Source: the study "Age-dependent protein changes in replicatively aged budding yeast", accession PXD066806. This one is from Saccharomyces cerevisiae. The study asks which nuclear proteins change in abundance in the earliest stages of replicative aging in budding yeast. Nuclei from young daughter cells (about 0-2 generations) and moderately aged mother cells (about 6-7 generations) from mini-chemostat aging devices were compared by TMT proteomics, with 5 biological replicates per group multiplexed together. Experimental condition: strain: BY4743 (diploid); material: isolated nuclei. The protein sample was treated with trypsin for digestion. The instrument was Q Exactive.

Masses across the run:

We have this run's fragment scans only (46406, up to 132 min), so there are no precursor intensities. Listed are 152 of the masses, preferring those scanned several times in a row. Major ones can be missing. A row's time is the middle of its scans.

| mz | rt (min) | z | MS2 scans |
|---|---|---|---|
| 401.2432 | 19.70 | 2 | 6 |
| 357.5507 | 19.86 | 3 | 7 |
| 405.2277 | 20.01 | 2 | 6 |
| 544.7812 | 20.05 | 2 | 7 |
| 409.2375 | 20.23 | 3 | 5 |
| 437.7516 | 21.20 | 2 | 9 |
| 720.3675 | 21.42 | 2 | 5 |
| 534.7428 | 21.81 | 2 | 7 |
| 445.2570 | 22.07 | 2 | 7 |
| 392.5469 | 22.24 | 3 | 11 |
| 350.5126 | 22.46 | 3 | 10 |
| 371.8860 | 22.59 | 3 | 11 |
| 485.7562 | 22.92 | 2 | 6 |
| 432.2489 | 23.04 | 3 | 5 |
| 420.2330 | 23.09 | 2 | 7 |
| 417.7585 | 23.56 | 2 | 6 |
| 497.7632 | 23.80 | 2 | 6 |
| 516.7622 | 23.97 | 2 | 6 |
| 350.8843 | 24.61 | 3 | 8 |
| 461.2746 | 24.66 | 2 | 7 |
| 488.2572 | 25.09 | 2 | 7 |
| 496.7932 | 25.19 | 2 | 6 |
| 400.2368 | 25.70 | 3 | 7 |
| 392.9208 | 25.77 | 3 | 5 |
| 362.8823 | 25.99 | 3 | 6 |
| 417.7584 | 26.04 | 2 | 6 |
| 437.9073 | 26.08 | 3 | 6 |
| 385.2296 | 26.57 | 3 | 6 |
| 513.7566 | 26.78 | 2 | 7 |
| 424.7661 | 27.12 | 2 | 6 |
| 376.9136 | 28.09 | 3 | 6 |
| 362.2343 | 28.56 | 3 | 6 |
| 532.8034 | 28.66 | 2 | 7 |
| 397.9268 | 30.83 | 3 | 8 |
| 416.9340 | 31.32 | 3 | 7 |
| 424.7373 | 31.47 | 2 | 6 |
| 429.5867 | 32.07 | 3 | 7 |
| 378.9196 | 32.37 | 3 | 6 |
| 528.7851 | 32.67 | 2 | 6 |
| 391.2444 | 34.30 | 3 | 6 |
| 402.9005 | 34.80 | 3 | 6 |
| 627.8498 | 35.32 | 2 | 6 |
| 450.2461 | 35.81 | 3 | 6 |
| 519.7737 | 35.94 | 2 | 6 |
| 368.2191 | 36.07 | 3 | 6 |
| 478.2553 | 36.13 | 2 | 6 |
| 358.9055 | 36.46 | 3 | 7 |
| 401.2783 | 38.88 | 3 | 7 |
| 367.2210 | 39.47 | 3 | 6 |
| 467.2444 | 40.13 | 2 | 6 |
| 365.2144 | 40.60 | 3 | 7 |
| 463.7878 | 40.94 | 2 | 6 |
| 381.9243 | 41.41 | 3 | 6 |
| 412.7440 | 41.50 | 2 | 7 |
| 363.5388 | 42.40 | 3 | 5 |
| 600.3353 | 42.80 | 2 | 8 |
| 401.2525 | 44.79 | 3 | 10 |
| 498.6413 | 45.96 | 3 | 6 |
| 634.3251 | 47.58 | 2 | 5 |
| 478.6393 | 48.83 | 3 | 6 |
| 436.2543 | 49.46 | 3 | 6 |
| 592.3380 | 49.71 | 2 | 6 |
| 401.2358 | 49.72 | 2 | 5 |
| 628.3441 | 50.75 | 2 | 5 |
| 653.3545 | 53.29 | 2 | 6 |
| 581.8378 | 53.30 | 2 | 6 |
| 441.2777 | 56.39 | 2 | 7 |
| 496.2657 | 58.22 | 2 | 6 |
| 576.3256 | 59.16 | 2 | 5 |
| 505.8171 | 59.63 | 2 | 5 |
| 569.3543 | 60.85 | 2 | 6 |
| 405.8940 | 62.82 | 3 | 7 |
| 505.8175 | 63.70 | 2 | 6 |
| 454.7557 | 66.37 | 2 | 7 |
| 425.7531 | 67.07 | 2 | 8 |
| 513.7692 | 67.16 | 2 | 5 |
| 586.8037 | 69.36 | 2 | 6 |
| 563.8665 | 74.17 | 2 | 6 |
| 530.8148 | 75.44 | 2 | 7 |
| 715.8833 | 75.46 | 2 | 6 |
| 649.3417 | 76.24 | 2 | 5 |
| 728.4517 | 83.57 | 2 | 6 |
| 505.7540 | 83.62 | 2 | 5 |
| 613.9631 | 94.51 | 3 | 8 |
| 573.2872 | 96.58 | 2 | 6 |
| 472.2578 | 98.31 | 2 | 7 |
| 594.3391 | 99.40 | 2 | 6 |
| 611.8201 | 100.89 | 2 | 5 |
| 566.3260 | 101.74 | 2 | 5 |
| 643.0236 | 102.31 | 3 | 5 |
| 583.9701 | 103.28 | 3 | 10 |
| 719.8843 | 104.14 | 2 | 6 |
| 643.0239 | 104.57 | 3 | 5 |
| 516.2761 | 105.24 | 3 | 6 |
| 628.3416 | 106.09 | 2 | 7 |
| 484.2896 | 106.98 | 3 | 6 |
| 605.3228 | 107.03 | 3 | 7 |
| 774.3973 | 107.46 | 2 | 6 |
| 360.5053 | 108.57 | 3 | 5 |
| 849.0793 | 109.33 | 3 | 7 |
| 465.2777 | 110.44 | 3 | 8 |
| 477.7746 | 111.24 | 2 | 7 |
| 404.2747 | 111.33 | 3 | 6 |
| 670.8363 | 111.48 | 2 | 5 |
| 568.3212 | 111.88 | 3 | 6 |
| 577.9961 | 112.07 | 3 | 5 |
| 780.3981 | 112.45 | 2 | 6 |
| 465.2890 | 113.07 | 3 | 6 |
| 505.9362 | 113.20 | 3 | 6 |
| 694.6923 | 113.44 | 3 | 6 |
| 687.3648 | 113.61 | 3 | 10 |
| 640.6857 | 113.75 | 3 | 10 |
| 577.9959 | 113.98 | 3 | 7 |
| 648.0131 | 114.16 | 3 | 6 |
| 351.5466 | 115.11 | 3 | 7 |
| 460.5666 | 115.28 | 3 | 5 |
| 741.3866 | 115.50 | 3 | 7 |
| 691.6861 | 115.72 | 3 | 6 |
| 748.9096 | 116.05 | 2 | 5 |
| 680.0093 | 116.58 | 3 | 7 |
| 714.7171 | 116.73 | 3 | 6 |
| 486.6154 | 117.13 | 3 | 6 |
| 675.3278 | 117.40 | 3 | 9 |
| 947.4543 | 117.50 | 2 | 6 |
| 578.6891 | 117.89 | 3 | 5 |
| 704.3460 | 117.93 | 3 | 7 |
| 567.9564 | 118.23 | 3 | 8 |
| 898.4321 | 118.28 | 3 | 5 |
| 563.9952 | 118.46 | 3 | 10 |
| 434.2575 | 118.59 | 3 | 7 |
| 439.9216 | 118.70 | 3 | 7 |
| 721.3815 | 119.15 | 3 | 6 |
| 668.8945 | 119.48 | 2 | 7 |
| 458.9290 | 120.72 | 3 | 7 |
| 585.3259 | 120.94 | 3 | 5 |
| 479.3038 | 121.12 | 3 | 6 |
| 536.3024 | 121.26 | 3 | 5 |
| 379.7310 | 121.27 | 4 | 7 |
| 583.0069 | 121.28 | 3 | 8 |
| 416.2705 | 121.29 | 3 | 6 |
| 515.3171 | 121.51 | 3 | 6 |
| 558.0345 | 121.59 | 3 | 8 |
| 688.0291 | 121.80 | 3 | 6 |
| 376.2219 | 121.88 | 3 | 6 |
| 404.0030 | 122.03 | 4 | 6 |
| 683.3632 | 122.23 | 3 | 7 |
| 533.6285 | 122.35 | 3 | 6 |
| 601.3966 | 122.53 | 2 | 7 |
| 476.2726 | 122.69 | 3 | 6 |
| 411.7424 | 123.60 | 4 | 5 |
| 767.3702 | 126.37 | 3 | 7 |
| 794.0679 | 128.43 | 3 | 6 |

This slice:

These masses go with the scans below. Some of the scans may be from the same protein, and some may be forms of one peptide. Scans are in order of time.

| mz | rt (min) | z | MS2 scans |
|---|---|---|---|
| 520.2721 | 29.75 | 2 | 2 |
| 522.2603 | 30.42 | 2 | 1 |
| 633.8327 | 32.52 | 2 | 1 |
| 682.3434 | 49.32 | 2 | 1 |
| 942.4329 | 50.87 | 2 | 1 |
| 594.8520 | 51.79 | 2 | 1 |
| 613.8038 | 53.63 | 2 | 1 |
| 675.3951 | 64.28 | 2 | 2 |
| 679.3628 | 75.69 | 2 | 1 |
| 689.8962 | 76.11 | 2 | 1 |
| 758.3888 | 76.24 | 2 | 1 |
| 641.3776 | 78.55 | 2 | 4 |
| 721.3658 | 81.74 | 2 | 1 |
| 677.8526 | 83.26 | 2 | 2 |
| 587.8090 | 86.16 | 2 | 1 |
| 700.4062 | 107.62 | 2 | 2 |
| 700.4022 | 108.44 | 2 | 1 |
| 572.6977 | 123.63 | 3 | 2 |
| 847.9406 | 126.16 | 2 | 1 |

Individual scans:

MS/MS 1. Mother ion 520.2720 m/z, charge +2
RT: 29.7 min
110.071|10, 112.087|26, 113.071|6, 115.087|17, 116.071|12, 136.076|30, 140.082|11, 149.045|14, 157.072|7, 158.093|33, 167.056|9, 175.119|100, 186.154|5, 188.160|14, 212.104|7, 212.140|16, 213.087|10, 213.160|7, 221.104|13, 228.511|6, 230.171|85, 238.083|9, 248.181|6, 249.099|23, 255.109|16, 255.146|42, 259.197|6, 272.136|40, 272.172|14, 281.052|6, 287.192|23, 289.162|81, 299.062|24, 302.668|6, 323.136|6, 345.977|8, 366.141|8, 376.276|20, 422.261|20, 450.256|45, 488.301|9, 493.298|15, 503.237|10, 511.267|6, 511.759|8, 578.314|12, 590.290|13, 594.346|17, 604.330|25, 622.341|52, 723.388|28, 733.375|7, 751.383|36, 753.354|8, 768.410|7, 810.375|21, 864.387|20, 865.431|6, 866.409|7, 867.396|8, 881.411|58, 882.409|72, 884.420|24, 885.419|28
Fragment matches:
R-17 immonium 112.087
Y immonium 136.076
y1-17 158.093
y1 175.119
tag ion 230.171
a1 259.197
y2-17 272.136
b1 287.192
y2 289.162
a2 422.261
b2 450.256
a3 493.298
precursor-18(2+) 511.267
precursor-17(2+) 511.759
y5 590.290
a4 594.346
b4-18 604.330
b4 622.341
a5 723.388
b5-18 733.375
b5 751.383
y6 753.354
b6 865.431
Suggested sequence: [+229.1629]-GYATENR (good, 90%)

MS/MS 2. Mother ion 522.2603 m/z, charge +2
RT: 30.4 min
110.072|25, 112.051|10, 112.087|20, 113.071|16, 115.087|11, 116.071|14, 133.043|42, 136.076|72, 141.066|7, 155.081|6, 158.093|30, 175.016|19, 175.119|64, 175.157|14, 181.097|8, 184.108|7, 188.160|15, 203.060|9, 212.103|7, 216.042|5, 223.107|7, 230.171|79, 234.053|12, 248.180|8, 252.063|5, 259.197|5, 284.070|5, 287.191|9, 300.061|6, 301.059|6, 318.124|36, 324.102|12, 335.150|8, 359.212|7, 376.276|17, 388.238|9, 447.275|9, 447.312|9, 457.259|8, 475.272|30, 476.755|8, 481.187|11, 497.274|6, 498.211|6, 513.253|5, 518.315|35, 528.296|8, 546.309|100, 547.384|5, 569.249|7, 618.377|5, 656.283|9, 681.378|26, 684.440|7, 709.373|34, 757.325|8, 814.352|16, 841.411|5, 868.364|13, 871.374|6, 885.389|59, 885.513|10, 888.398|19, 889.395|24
Fragment matches:
R-17 immonium 112.087
C(cam) immonium 133.043
Y immonium 136.076
y1-17 158.093
y1 175.119
tag ion 230.171
a1 259.197
b1 287.191
y2-17 318.124
internal-YC[+57.0215] 324.102
y2 335.150
b2 388.238
a3 447.275
b3-18 457.259
b3 475.272
y3-17 481.187
y3 498.211
precursor-18(2+) 513.253
a4 518.315
b4-18 528.296
b4 546.309
y4 569.249
y5 656.283
a5 681.378
b5 709.373
y6 757.325
Suggested sequence: [+229.1629]-GTSAYC[+57.0215]R (firm, 99%)

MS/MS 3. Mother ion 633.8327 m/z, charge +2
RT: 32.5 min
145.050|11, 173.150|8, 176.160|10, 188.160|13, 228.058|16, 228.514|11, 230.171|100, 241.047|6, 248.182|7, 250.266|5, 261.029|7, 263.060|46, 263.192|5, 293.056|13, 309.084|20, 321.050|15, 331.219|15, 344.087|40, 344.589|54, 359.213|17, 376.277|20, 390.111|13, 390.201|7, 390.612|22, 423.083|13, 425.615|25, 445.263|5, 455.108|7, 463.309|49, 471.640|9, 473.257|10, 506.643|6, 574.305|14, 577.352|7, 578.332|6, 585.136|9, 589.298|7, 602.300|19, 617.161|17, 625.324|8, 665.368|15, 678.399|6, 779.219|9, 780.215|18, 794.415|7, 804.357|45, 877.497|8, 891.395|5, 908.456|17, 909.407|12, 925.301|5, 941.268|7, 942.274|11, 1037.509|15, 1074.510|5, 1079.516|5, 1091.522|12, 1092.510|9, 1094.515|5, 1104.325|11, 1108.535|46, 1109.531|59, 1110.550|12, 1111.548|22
Fragment matches:
tag ion 230.171
a1 331.219
b1 359.213
y1 376.277
a2 445.263
y2 463.309
b2 473.257
a3 574.305
y3 578.332
b3 602.300
precursor-17(2+) 625.324
y4 665.368
y5 794.415
b5 804.357
b6 891.395
y6 908.456
Suggested sequence: [+229.1629]-ENESDSK[+229.1629] (firm, 99%)

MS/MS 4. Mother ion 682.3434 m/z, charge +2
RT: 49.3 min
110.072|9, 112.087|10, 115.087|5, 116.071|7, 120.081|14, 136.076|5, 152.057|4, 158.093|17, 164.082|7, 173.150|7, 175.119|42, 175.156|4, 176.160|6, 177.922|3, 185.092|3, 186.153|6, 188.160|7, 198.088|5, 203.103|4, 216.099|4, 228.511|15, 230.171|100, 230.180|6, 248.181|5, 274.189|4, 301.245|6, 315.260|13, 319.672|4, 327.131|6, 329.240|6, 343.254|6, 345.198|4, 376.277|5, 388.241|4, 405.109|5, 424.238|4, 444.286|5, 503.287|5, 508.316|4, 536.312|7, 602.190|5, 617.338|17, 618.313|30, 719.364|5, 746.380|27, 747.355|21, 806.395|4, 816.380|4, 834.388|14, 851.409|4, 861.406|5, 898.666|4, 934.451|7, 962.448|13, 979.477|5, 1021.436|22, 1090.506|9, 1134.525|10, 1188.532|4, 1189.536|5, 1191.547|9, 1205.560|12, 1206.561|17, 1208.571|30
Fragment matches:
R-17 immonium 112.087
y1-17 158.093
y1 175.119
tag ion 230.171
y2 274.189
a1 315.260
b1 343.254
internal-C[+57.0215]DE 405.109
b2 503.287
y5 617.338
b3 618.313
a4 719.364
y6 746.380
b4 747.355
a5 806.395
b5-18 816.380
b5 834.388
y7 861.406
a6 934.451
b6 962.448
y8 1021.436
b7 1090.506
Suggested sequence: [+229.1629]-IC[+57.0215]DESQQVR (firm, 99%)

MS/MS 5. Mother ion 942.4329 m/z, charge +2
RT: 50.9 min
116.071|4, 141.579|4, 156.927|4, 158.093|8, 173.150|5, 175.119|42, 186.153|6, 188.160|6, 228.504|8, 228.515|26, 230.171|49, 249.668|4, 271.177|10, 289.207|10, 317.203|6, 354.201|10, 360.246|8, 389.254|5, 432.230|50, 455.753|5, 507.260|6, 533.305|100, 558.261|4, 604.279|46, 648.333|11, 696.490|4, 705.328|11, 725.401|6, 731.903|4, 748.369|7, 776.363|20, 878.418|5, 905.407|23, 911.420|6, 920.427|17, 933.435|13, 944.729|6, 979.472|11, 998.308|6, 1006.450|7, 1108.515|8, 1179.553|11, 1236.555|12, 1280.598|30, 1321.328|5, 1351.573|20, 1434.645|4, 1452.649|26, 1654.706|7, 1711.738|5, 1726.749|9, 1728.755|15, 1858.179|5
Fragment matches:
y1-17 158.093
y1 175.119
tag ion 230.171
y2-17 271.177
a1 289.207
b1 317.203
y3 389.254
b2 432.230
y5 533.305
b4 604.279
y6 648.333
b5 705.328
a6 748.369
b6 776.363
y8 878.418
b7 905.407
precursor-18(2+) 933.435
y9 979.472
b8 1006.450
y10 1108.515
y11 1179.553
b10 1236.555
y12 1280.598
b11 1351.573
y14-18 1434.645
y14 1452.649
Suggested sequence: [+229.1629]-SDGDTAETTEDSGTLR (firm, 99%)

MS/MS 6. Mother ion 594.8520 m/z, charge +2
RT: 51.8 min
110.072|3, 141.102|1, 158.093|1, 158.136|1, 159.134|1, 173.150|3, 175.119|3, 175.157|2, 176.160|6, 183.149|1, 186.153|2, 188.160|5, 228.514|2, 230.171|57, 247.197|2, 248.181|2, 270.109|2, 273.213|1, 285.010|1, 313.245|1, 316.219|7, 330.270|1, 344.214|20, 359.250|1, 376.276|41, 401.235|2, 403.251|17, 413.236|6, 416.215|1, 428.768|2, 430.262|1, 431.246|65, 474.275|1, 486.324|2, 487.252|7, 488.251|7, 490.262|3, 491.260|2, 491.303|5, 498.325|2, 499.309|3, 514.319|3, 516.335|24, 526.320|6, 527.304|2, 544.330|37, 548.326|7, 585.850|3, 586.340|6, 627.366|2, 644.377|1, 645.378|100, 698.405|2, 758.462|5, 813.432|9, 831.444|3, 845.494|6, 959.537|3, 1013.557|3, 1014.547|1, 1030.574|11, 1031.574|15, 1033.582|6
Fragment matches:
tag ion 230.171
internal-PGD 270.109
a1 316.219
b1 344.214
y1-17 359.250
y1 376.276
a2 403.251
b2-18 413.236
b2 431.246
y2-17 474.275
y2 491.303
a3 516.335
b3-18 526.320
b3-17 527.304
b3 544.330
y3 548.326
precursor-18(2+) 585.850
precursor-17(2+) 586.340
y4-18 627.366
y4 645.378
b5 698.405
y5 758.462
b6 813.432
y6 845.494
Suggested sequence: [+229.1629]-NSIPGDK[+229.1629] (firm, 99%)

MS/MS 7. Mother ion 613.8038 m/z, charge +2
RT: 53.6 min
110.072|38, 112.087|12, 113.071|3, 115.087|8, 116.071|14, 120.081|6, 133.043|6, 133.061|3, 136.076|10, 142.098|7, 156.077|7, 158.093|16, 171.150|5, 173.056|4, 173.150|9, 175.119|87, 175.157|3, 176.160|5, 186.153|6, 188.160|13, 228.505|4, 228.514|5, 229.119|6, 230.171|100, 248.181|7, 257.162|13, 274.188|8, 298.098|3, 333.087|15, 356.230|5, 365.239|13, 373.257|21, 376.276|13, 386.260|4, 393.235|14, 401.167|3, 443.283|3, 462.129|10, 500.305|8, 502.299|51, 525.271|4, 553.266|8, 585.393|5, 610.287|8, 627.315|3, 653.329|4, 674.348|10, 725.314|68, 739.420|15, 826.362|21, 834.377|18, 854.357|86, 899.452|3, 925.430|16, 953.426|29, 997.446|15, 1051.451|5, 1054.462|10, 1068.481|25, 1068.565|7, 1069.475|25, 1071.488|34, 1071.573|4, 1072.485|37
Fragment matches:
R-17 immonium 112.087
C(cam) immonium 133.043
Y immonium 136.076
y1-17 158.093
internal-GD 173.056
y1 175.119
internal-EV 229.119
tag ion 230.171
y2-17 257.162
y2 274.188
internal-C[+57.0215]GD 333.087
y3-17 356.230
a1 365.239
y3 373.257
b1 393.235
internal-GDEV 401.167
internal-C[+57.0215]GDE 462.129
y4 502.299
a2 525.271
b2 553.266
b3 610.287
y6 674.348
b4 725.314
a5 826.362
y7 834.377
b5 854.357
a6 925.430
b6 953.426
Suggested sequence: [+229.1629]-YC[+57.0215]GDEVVR (firm, 99%)

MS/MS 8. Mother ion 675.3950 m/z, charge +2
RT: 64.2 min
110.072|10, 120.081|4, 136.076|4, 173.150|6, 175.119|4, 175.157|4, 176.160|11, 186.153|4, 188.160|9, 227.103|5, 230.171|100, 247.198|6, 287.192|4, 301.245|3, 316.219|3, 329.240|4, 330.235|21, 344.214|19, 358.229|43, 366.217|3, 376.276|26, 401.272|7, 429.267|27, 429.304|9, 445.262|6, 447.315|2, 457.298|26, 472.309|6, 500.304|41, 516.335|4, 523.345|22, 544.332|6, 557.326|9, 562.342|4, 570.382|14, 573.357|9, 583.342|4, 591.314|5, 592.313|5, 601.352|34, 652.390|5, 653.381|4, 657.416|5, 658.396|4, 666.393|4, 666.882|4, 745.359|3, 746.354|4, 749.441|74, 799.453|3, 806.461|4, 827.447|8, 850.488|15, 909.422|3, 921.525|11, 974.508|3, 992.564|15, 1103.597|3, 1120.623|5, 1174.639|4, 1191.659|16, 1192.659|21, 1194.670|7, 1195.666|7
Fragment matches:
F immonium 120.081
internal-PE 227.103
tag ion 230.171
a1 330.235
b1 358.229
y4-18(2+) 366.217
y1 376.276
a2 401.272
b2 429.267
a3 472.309
b3 500.304
y2 523.345
a4 573.357
b4-18 583.342
b4 601.352
y3 652.390
precursor-18(2+) 666.393
precursor-17(2+) 666.882
y4 749.441
a6 799.453
b6 827.447
y5 850.488
y6 921.525
b7 974.508
y7 992.564
Suggested sequence: [+229.1629]-QAATPEFK[+229.1629] (firm, 99%)

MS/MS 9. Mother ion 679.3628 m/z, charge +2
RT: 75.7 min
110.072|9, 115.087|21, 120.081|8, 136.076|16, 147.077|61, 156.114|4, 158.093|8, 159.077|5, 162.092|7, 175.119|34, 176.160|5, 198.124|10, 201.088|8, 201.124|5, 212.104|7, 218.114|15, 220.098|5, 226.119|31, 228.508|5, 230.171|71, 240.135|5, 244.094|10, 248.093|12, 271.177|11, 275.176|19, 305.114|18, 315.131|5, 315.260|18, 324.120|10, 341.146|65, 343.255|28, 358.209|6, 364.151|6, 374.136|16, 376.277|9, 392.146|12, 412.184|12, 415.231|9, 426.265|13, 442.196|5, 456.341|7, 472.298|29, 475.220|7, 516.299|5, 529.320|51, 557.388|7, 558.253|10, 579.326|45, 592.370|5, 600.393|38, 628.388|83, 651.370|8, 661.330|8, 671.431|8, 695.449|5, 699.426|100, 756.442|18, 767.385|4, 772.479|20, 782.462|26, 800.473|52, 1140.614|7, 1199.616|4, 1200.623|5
Fragment matches:
y1 147.077
internal-PQ-28 198.124
y2-17 201.088
y2 218.114
internal-PQ 226.119
tag ion 230.171
internal-QD 244.094
y3-18 315.131
a1 315.260
internal-PQD 341.146
b1 343.255
internal-PQDA 412.184
internal-TPQD 442.196
b2 472.298
b3 529.320
y5 558.253
a4 600.393
b4 628.388
a5 671.431
b5 699.426
a6 772.479
b6-18 782.462
b6 800.473
b9 1140.614
Suggested sequence: [+229.1629]-IEGVATPQDAQ (firm, 99%)

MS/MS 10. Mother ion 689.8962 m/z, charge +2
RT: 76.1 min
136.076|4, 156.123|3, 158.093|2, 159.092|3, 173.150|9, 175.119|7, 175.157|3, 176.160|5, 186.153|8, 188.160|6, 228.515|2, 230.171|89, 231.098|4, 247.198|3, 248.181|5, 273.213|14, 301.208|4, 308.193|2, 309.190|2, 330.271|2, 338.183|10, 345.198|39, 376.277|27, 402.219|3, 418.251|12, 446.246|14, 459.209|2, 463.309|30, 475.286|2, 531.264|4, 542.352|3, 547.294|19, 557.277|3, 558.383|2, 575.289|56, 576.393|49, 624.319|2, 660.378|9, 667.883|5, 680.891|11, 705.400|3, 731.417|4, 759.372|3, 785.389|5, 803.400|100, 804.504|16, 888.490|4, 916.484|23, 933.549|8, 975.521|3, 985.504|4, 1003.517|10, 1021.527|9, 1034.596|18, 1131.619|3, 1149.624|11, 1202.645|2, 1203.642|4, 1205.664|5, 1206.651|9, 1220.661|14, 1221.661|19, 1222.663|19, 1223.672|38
Fragment matches:
tag ion 230.171
internal-TE 231.098
b1 345.198
y1 376.277
a2 418.251
b2 446.246
internal-TEID 459.209
y2 463.309
a3 547.294
b3-18 557.277
y3-18 558.383
b3 575.289
y3 576.393
precursor-18(2+) 680.891
b5-18 785.389
b5 803.400
y5 804.504
a6 888.490
b6 916.484
y6 933.549
a7 975.521
b7-18 985.504
b7 1003.517
y7 1034.596
Suggested sequence: [+229.1629]-DTEIDLSK[+229.1629] (firm, 99%)

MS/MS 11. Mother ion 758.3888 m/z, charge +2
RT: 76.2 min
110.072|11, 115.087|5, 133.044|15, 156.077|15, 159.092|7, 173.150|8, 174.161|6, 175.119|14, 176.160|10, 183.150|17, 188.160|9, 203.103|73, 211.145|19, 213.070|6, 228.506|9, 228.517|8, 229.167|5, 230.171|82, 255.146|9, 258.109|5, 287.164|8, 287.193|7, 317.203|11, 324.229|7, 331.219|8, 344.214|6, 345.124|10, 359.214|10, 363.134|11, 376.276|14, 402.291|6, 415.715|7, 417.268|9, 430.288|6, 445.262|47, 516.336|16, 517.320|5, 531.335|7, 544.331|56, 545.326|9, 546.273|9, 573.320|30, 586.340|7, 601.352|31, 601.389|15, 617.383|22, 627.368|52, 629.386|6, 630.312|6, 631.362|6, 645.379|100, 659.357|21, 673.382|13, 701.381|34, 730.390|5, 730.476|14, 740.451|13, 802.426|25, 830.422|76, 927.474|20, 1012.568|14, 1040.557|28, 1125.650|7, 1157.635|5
Fragment matches:
C(cam) immonium 133.044
y2 203.103
tag ion 230.171
b1 317.203
internal-PLL 324.229
y3-18 345.124
y3 363.134
a2 417.268
b2 445.262
a3 545.326
b3 573.320
a4 673.382
b4 701.381
a5 802.426
b5 830.422
b6 927.474
a7 1012.568
b7 1040.557
Suggested sequence: [+229.1629]-SQQQEPLLC[+57.0215]PS (firm, 99%)

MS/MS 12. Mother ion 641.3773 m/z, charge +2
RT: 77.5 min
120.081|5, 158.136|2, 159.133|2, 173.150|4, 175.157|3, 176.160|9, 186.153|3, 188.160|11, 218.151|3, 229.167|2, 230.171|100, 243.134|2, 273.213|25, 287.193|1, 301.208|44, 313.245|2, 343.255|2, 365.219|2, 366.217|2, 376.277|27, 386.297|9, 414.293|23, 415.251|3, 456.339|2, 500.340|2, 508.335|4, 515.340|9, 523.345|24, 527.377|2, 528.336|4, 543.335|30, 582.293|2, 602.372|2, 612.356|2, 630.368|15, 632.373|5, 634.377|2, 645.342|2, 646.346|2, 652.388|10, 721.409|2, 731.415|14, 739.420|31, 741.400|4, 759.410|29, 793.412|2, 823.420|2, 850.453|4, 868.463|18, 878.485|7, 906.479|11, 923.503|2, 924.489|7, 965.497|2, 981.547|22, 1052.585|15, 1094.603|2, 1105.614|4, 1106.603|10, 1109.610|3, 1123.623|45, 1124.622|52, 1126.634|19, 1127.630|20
Fragment matches:
F immonium 120.081
tag ion 230.171
internal-LE 243.134
a1 273.213
b1 301.208
y1 376.277
a2 386.297
b2 414.293
a3 515.340
y2 523.345
b3 543.335
a4 602.372
b4-18 612.356
b4 630.368
precursor-18(2+) 632.373
y3-18 634.377
y3 652.388
y4-18 721.409
a5 731.415
y4 739.420
b5-18 741.400
b5 759.410
y5-18 850.453
y5 868.463
a6 878.485
b6 906.479
y6 981.547
Suggested sequence: [+229.1629]-ALESEFK[+229.1629] (firm, 98%)

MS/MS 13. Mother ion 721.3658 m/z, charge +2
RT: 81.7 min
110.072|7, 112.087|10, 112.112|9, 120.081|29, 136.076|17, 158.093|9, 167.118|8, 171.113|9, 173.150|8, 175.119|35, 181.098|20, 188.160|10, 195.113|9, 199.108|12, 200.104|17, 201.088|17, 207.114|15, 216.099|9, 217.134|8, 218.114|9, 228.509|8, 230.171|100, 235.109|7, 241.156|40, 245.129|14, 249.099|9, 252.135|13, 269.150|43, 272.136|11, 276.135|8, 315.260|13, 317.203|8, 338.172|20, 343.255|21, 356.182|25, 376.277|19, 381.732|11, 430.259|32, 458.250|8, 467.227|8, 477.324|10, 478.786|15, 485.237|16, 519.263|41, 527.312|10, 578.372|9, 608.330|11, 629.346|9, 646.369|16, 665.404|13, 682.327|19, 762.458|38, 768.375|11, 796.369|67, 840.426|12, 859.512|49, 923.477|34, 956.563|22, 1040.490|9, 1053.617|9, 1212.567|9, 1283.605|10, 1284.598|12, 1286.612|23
Fragment matches:
R-17 immonium 112.087
F immonium 120.081
Y immonium 136.076
y1-17 158.093
y1 175.119
tag ion 230.171
y2-17 272.136
b1 317.203
b3 519.263
y5-17 629.346
y5 646.369
b4 682.327
a5 768.375
b5 796.369
y7 923.477
b7 1040.490
Suggested sequence: [+229.1629]-SSDYNPFLNR (firm, 99%)

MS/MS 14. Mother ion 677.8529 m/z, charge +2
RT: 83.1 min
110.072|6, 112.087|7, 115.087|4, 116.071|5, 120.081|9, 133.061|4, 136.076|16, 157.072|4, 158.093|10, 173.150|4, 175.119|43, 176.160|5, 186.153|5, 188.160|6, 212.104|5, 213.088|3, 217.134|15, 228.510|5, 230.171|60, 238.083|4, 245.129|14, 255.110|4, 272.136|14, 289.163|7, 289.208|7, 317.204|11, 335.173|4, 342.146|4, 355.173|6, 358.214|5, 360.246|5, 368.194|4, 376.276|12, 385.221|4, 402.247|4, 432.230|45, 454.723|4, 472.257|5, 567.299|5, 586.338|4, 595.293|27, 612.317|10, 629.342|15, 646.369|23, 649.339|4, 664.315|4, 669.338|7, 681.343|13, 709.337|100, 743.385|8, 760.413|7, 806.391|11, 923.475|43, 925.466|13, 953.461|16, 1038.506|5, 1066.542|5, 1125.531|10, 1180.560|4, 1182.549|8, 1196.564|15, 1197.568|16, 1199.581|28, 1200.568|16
Against scan 13, this peptide measures about 87.03 Da lighter. Shared peaks include that scan's b1, y1, y5 and y7. Shifted by that mass: that scan's b3 to 432.230 (b2 here), b4 to 595.293 (b3 here), b5 to 709.337 (b4 here), b7 to 953.461 (b6 here).
Fragment matches:
R-17 immonium 112.087
F immonium 120.081
Y immonium 136.076
y1-17 158.093
y1 175.119
internal-NP 212.104
internal-PF-28 217.134
tag ion 230.171
internal-PF 245.129
y2-17 272.136
y2 289.163
a1 289.208
b1 317.204
internal-PFL 358.214
y3-17 385.221
y3 402.247
b2 432.230
internal-NPFL 472.257
a3 567.299
b3 595.293
y5-17 629.342
y5 646.369
precursor-17(2+) 669.338
a4 681.343
b4 709.337
y6-17 743.385
y6 760.413
b5 806.391
y7 923.475
a6 925.466
b6 953.461
y8 1038.506
b7 1066.542
Suggested sequence: [+229.1629]-SDYNPFLNR (firm, 99%)

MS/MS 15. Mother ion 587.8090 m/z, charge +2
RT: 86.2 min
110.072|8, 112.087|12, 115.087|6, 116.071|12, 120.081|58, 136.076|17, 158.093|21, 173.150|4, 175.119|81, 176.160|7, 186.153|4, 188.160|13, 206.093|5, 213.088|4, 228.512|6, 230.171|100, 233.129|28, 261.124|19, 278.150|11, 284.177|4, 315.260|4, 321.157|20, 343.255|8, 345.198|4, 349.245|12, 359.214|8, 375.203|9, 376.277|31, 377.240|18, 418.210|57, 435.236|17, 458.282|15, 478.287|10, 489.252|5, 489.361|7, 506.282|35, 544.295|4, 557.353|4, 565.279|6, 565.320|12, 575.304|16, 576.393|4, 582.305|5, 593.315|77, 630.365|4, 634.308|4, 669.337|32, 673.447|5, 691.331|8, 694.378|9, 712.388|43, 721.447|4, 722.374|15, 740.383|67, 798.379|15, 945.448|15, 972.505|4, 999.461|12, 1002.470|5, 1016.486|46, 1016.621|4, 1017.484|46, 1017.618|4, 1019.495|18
Fragment matches:
R-17 immonium 112.087
F immonium 120.081
Y immonium 136.076
y1-17 158.093
y1 175.119
tag ion 230.171
internal-PY-28 233.129
internal-PY 261.124
y2-17 321.157
a1 349.245
b1 377.240
y3-17 418.210
y3 435.236
a2 478.287
b2 506.282
y4-17 565.279
a3 565.320
b3-18 575.304
y4 582.305
b3 593.315
y5 669.337
a4 712.388
b4-18 722.374
b4 740.383
y6 798.379
Suggested sequence: [+229.1629]-FESFPYR (firm, 98%)

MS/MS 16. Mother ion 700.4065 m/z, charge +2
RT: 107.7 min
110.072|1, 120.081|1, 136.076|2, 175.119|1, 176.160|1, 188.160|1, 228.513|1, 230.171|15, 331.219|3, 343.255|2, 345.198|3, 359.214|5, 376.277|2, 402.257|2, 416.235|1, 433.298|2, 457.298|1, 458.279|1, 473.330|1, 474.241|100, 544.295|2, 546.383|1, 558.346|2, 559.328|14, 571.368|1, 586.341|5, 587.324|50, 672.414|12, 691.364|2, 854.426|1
Fragment matches:
F immonium 120.081
Y immonium 136.076
tag ion 230.171
b1 345.198
y1 376.277
b2 416.235
y2 433.298
b3 544.295
y3 546.383
b4 691.364
b5 854.426
Suggested sequence: [+229.1629]-DAQFYLGK[+229.1629] (good, 90%)

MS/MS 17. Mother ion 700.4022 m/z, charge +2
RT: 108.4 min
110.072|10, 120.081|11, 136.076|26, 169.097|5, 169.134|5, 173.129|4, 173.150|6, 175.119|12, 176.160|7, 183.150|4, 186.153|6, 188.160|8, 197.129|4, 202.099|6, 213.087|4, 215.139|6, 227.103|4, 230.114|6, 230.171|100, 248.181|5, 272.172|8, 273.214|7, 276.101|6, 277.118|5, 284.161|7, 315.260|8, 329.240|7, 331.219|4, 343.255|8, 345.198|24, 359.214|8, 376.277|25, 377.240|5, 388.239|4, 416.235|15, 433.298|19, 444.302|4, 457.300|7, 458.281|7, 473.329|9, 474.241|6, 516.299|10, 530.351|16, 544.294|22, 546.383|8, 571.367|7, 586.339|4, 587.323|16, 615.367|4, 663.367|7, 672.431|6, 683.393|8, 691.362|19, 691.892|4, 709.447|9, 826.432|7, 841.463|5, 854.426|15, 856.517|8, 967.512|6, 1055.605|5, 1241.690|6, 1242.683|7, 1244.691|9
The same precursor as scan 16. Recurring here: scan 16's b1, b2, b3, b4, b5, y1, y2 and y3.
Fragment matches:
F immonium 120.081
Y immonium 136.076
tag ion 230.171
b1 345.198
y1 376.277
a2 388.239
b2 416.235
y2 433.298
a3 516.299
b3 544.294
y3 546.383
a4 663.367
b4 691.362
precursor-17(2+) 691.892
y4 709.447
a5 826.432
b5 854.426
y5 856.517
b6 967.512
y7 1055.605
Suggested sequence: [+229.1629]-DAQFYLGK[+229.1629] (firm, 99%)

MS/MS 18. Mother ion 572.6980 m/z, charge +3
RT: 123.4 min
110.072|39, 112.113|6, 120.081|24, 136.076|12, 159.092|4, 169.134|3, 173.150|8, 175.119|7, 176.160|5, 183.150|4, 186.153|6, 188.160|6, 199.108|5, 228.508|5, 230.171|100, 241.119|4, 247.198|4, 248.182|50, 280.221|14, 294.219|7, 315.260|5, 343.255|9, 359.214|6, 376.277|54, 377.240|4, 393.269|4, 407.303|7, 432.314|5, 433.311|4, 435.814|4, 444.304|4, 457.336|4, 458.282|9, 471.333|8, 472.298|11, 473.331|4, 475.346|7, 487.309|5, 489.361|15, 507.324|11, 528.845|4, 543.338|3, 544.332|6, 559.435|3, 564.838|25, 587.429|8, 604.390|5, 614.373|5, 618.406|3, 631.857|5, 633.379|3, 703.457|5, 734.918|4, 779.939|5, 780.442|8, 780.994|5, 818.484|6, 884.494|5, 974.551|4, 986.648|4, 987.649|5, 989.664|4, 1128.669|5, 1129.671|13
Fragment matches:
tag ion 230.171
b1(2+) 294.219
y1 376.277
b3(2+) 393.269
y2 489.361
b5(2+) 507.324
a1 559.435
b6(2+) 564.838
b1 587.429
b7(2+) 614.373
y4 703.457
y5 818.484
b6 1128.669
y8 1129.671
Suggested sequence: [+229.1629]-K[+229.1629]PTLDDVLK[+229.1629] (firm, 99%)

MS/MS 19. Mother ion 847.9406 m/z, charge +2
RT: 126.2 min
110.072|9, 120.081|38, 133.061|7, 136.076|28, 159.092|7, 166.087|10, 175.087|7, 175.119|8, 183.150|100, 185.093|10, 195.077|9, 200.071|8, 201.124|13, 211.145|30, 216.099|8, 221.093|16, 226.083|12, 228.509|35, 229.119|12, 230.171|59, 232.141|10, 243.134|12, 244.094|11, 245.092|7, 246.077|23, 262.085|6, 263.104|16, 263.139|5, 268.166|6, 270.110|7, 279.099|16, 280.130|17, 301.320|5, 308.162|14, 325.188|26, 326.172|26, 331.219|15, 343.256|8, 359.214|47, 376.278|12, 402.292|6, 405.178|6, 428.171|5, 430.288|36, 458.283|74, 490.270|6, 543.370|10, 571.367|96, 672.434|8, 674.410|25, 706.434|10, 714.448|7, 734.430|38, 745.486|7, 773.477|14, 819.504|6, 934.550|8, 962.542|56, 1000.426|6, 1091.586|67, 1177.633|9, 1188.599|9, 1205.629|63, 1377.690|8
Fragment matches:
F immonium 120.081
Y immonium 136.076
y1 166.087
internal-PI-28 183.150
internal-DL-28 201.124
internal-PI 211.145
internal-EN-28 216.099
internal-EN-18 226.083
internal-DL 229.119
tag ion 230.171
internal-LE 243.134
internal-EN 244.094
y2-17 263.104
internal-YD 279.099
y2 280.130
internal-NPI 325.188
a1 331.219
b1 359.214
a2 430.288
b2 458.283
y4 490.270
a3 543.370
b3 571.367
a4 706.434
b4 734.430
a6 934.550
b6 962.542
b7 1091.586
a8 1177.633
b8-17 1188.599
b8 1205.629
Suggested sequence: [+229.1629]-EVLYDLENPINF (firm, 99%)

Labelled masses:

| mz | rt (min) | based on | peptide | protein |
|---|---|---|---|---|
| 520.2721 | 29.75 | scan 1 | [+229.1629]-GYATENR | SHM2 |
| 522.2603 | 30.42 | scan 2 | [+229.1629]-GTSAYC[+57.0215]R | SHM2 |
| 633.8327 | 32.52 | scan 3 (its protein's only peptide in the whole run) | [+229.1629]-ENESDSK[+229.1629] | UBP6 (rests on one peptide) |
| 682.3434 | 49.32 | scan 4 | [+229.1629]-IC[+57.0215]DESQQVR | IPI1 |
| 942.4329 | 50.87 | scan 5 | [+229.1629]-SDGDTAETTEDSGTLR | IPI1 |
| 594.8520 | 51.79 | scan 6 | [+229.1629]-NSIPGDK[+229.1629] | SHM2 |
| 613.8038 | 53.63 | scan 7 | [+229.1629]-YC[+57.0215]GDEVVR | IPI1 |
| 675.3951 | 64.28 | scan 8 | [+229.1629]-QAATPEFK[+229.1629] | SHM2 |
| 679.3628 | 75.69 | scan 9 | [+229.1629]-IEGVATPQDAQ | RPL33A |
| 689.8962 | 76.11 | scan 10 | [+229.1629]-DTEIDLSK[+229.1629] | TSC13 |
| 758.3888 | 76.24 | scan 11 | [+229.1629]-SQQQEPLLC[+57.0215]PS | - |
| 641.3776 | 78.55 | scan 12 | [+229.1629]-ALESEFK[+229.1629] | SHM2 |
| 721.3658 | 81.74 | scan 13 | [+229.1629]-SSDYNPFLNR | TSC13 |
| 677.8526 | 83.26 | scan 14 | [+229.1629]-SDYNPFLNR | TSC13 |
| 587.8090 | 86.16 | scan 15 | [+229.1629]-FESFPYR | SHM2 |
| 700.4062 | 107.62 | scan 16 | [+229.1629]-DAQFYLGK[+229.1629] | RPL33A |
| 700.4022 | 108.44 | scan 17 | [+229.1629]-DAQFYLGK[+229.1629] | RPL33A |
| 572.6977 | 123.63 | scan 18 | [+229.1629]-K[+229.1629]PTLDDVLK[+229.1629] | TSC13 |
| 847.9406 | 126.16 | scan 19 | [+229.1629]-EVLYDLENPINF | SHM2 |

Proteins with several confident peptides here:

- Scans 1, 2, 6, 8, 12, 15 and 19: 7 peptides of Serine hydroxymethyltransferase, cytosolic (SHM2, P37291). These scans cover residues 143-149, 158-164, 192-198, 274-285, 309-316, 328-334 and 378-384 of its 469 residues.
- Scans 4, 5 and 7: 3 peptides of Pre-rRNA-processing protein IPI1 (IPI1, P38803). These scans cover residues 101-109, 163-170 and 230-245 of its 334 residues.
- Scans 9, 16 and 17: 2 peptides of Large ribosomal subunit protein eL33A (RPL33A, P05744). These scans cover residues 32-47 of its 107 residues.
- Scans 10, 13, 14 and 18: 4 peptides of Very-long-chain enoyl-CoA reductase (TSC13, Q99190). These scans cover residues 14-30 and 119-128 of its 310 residues.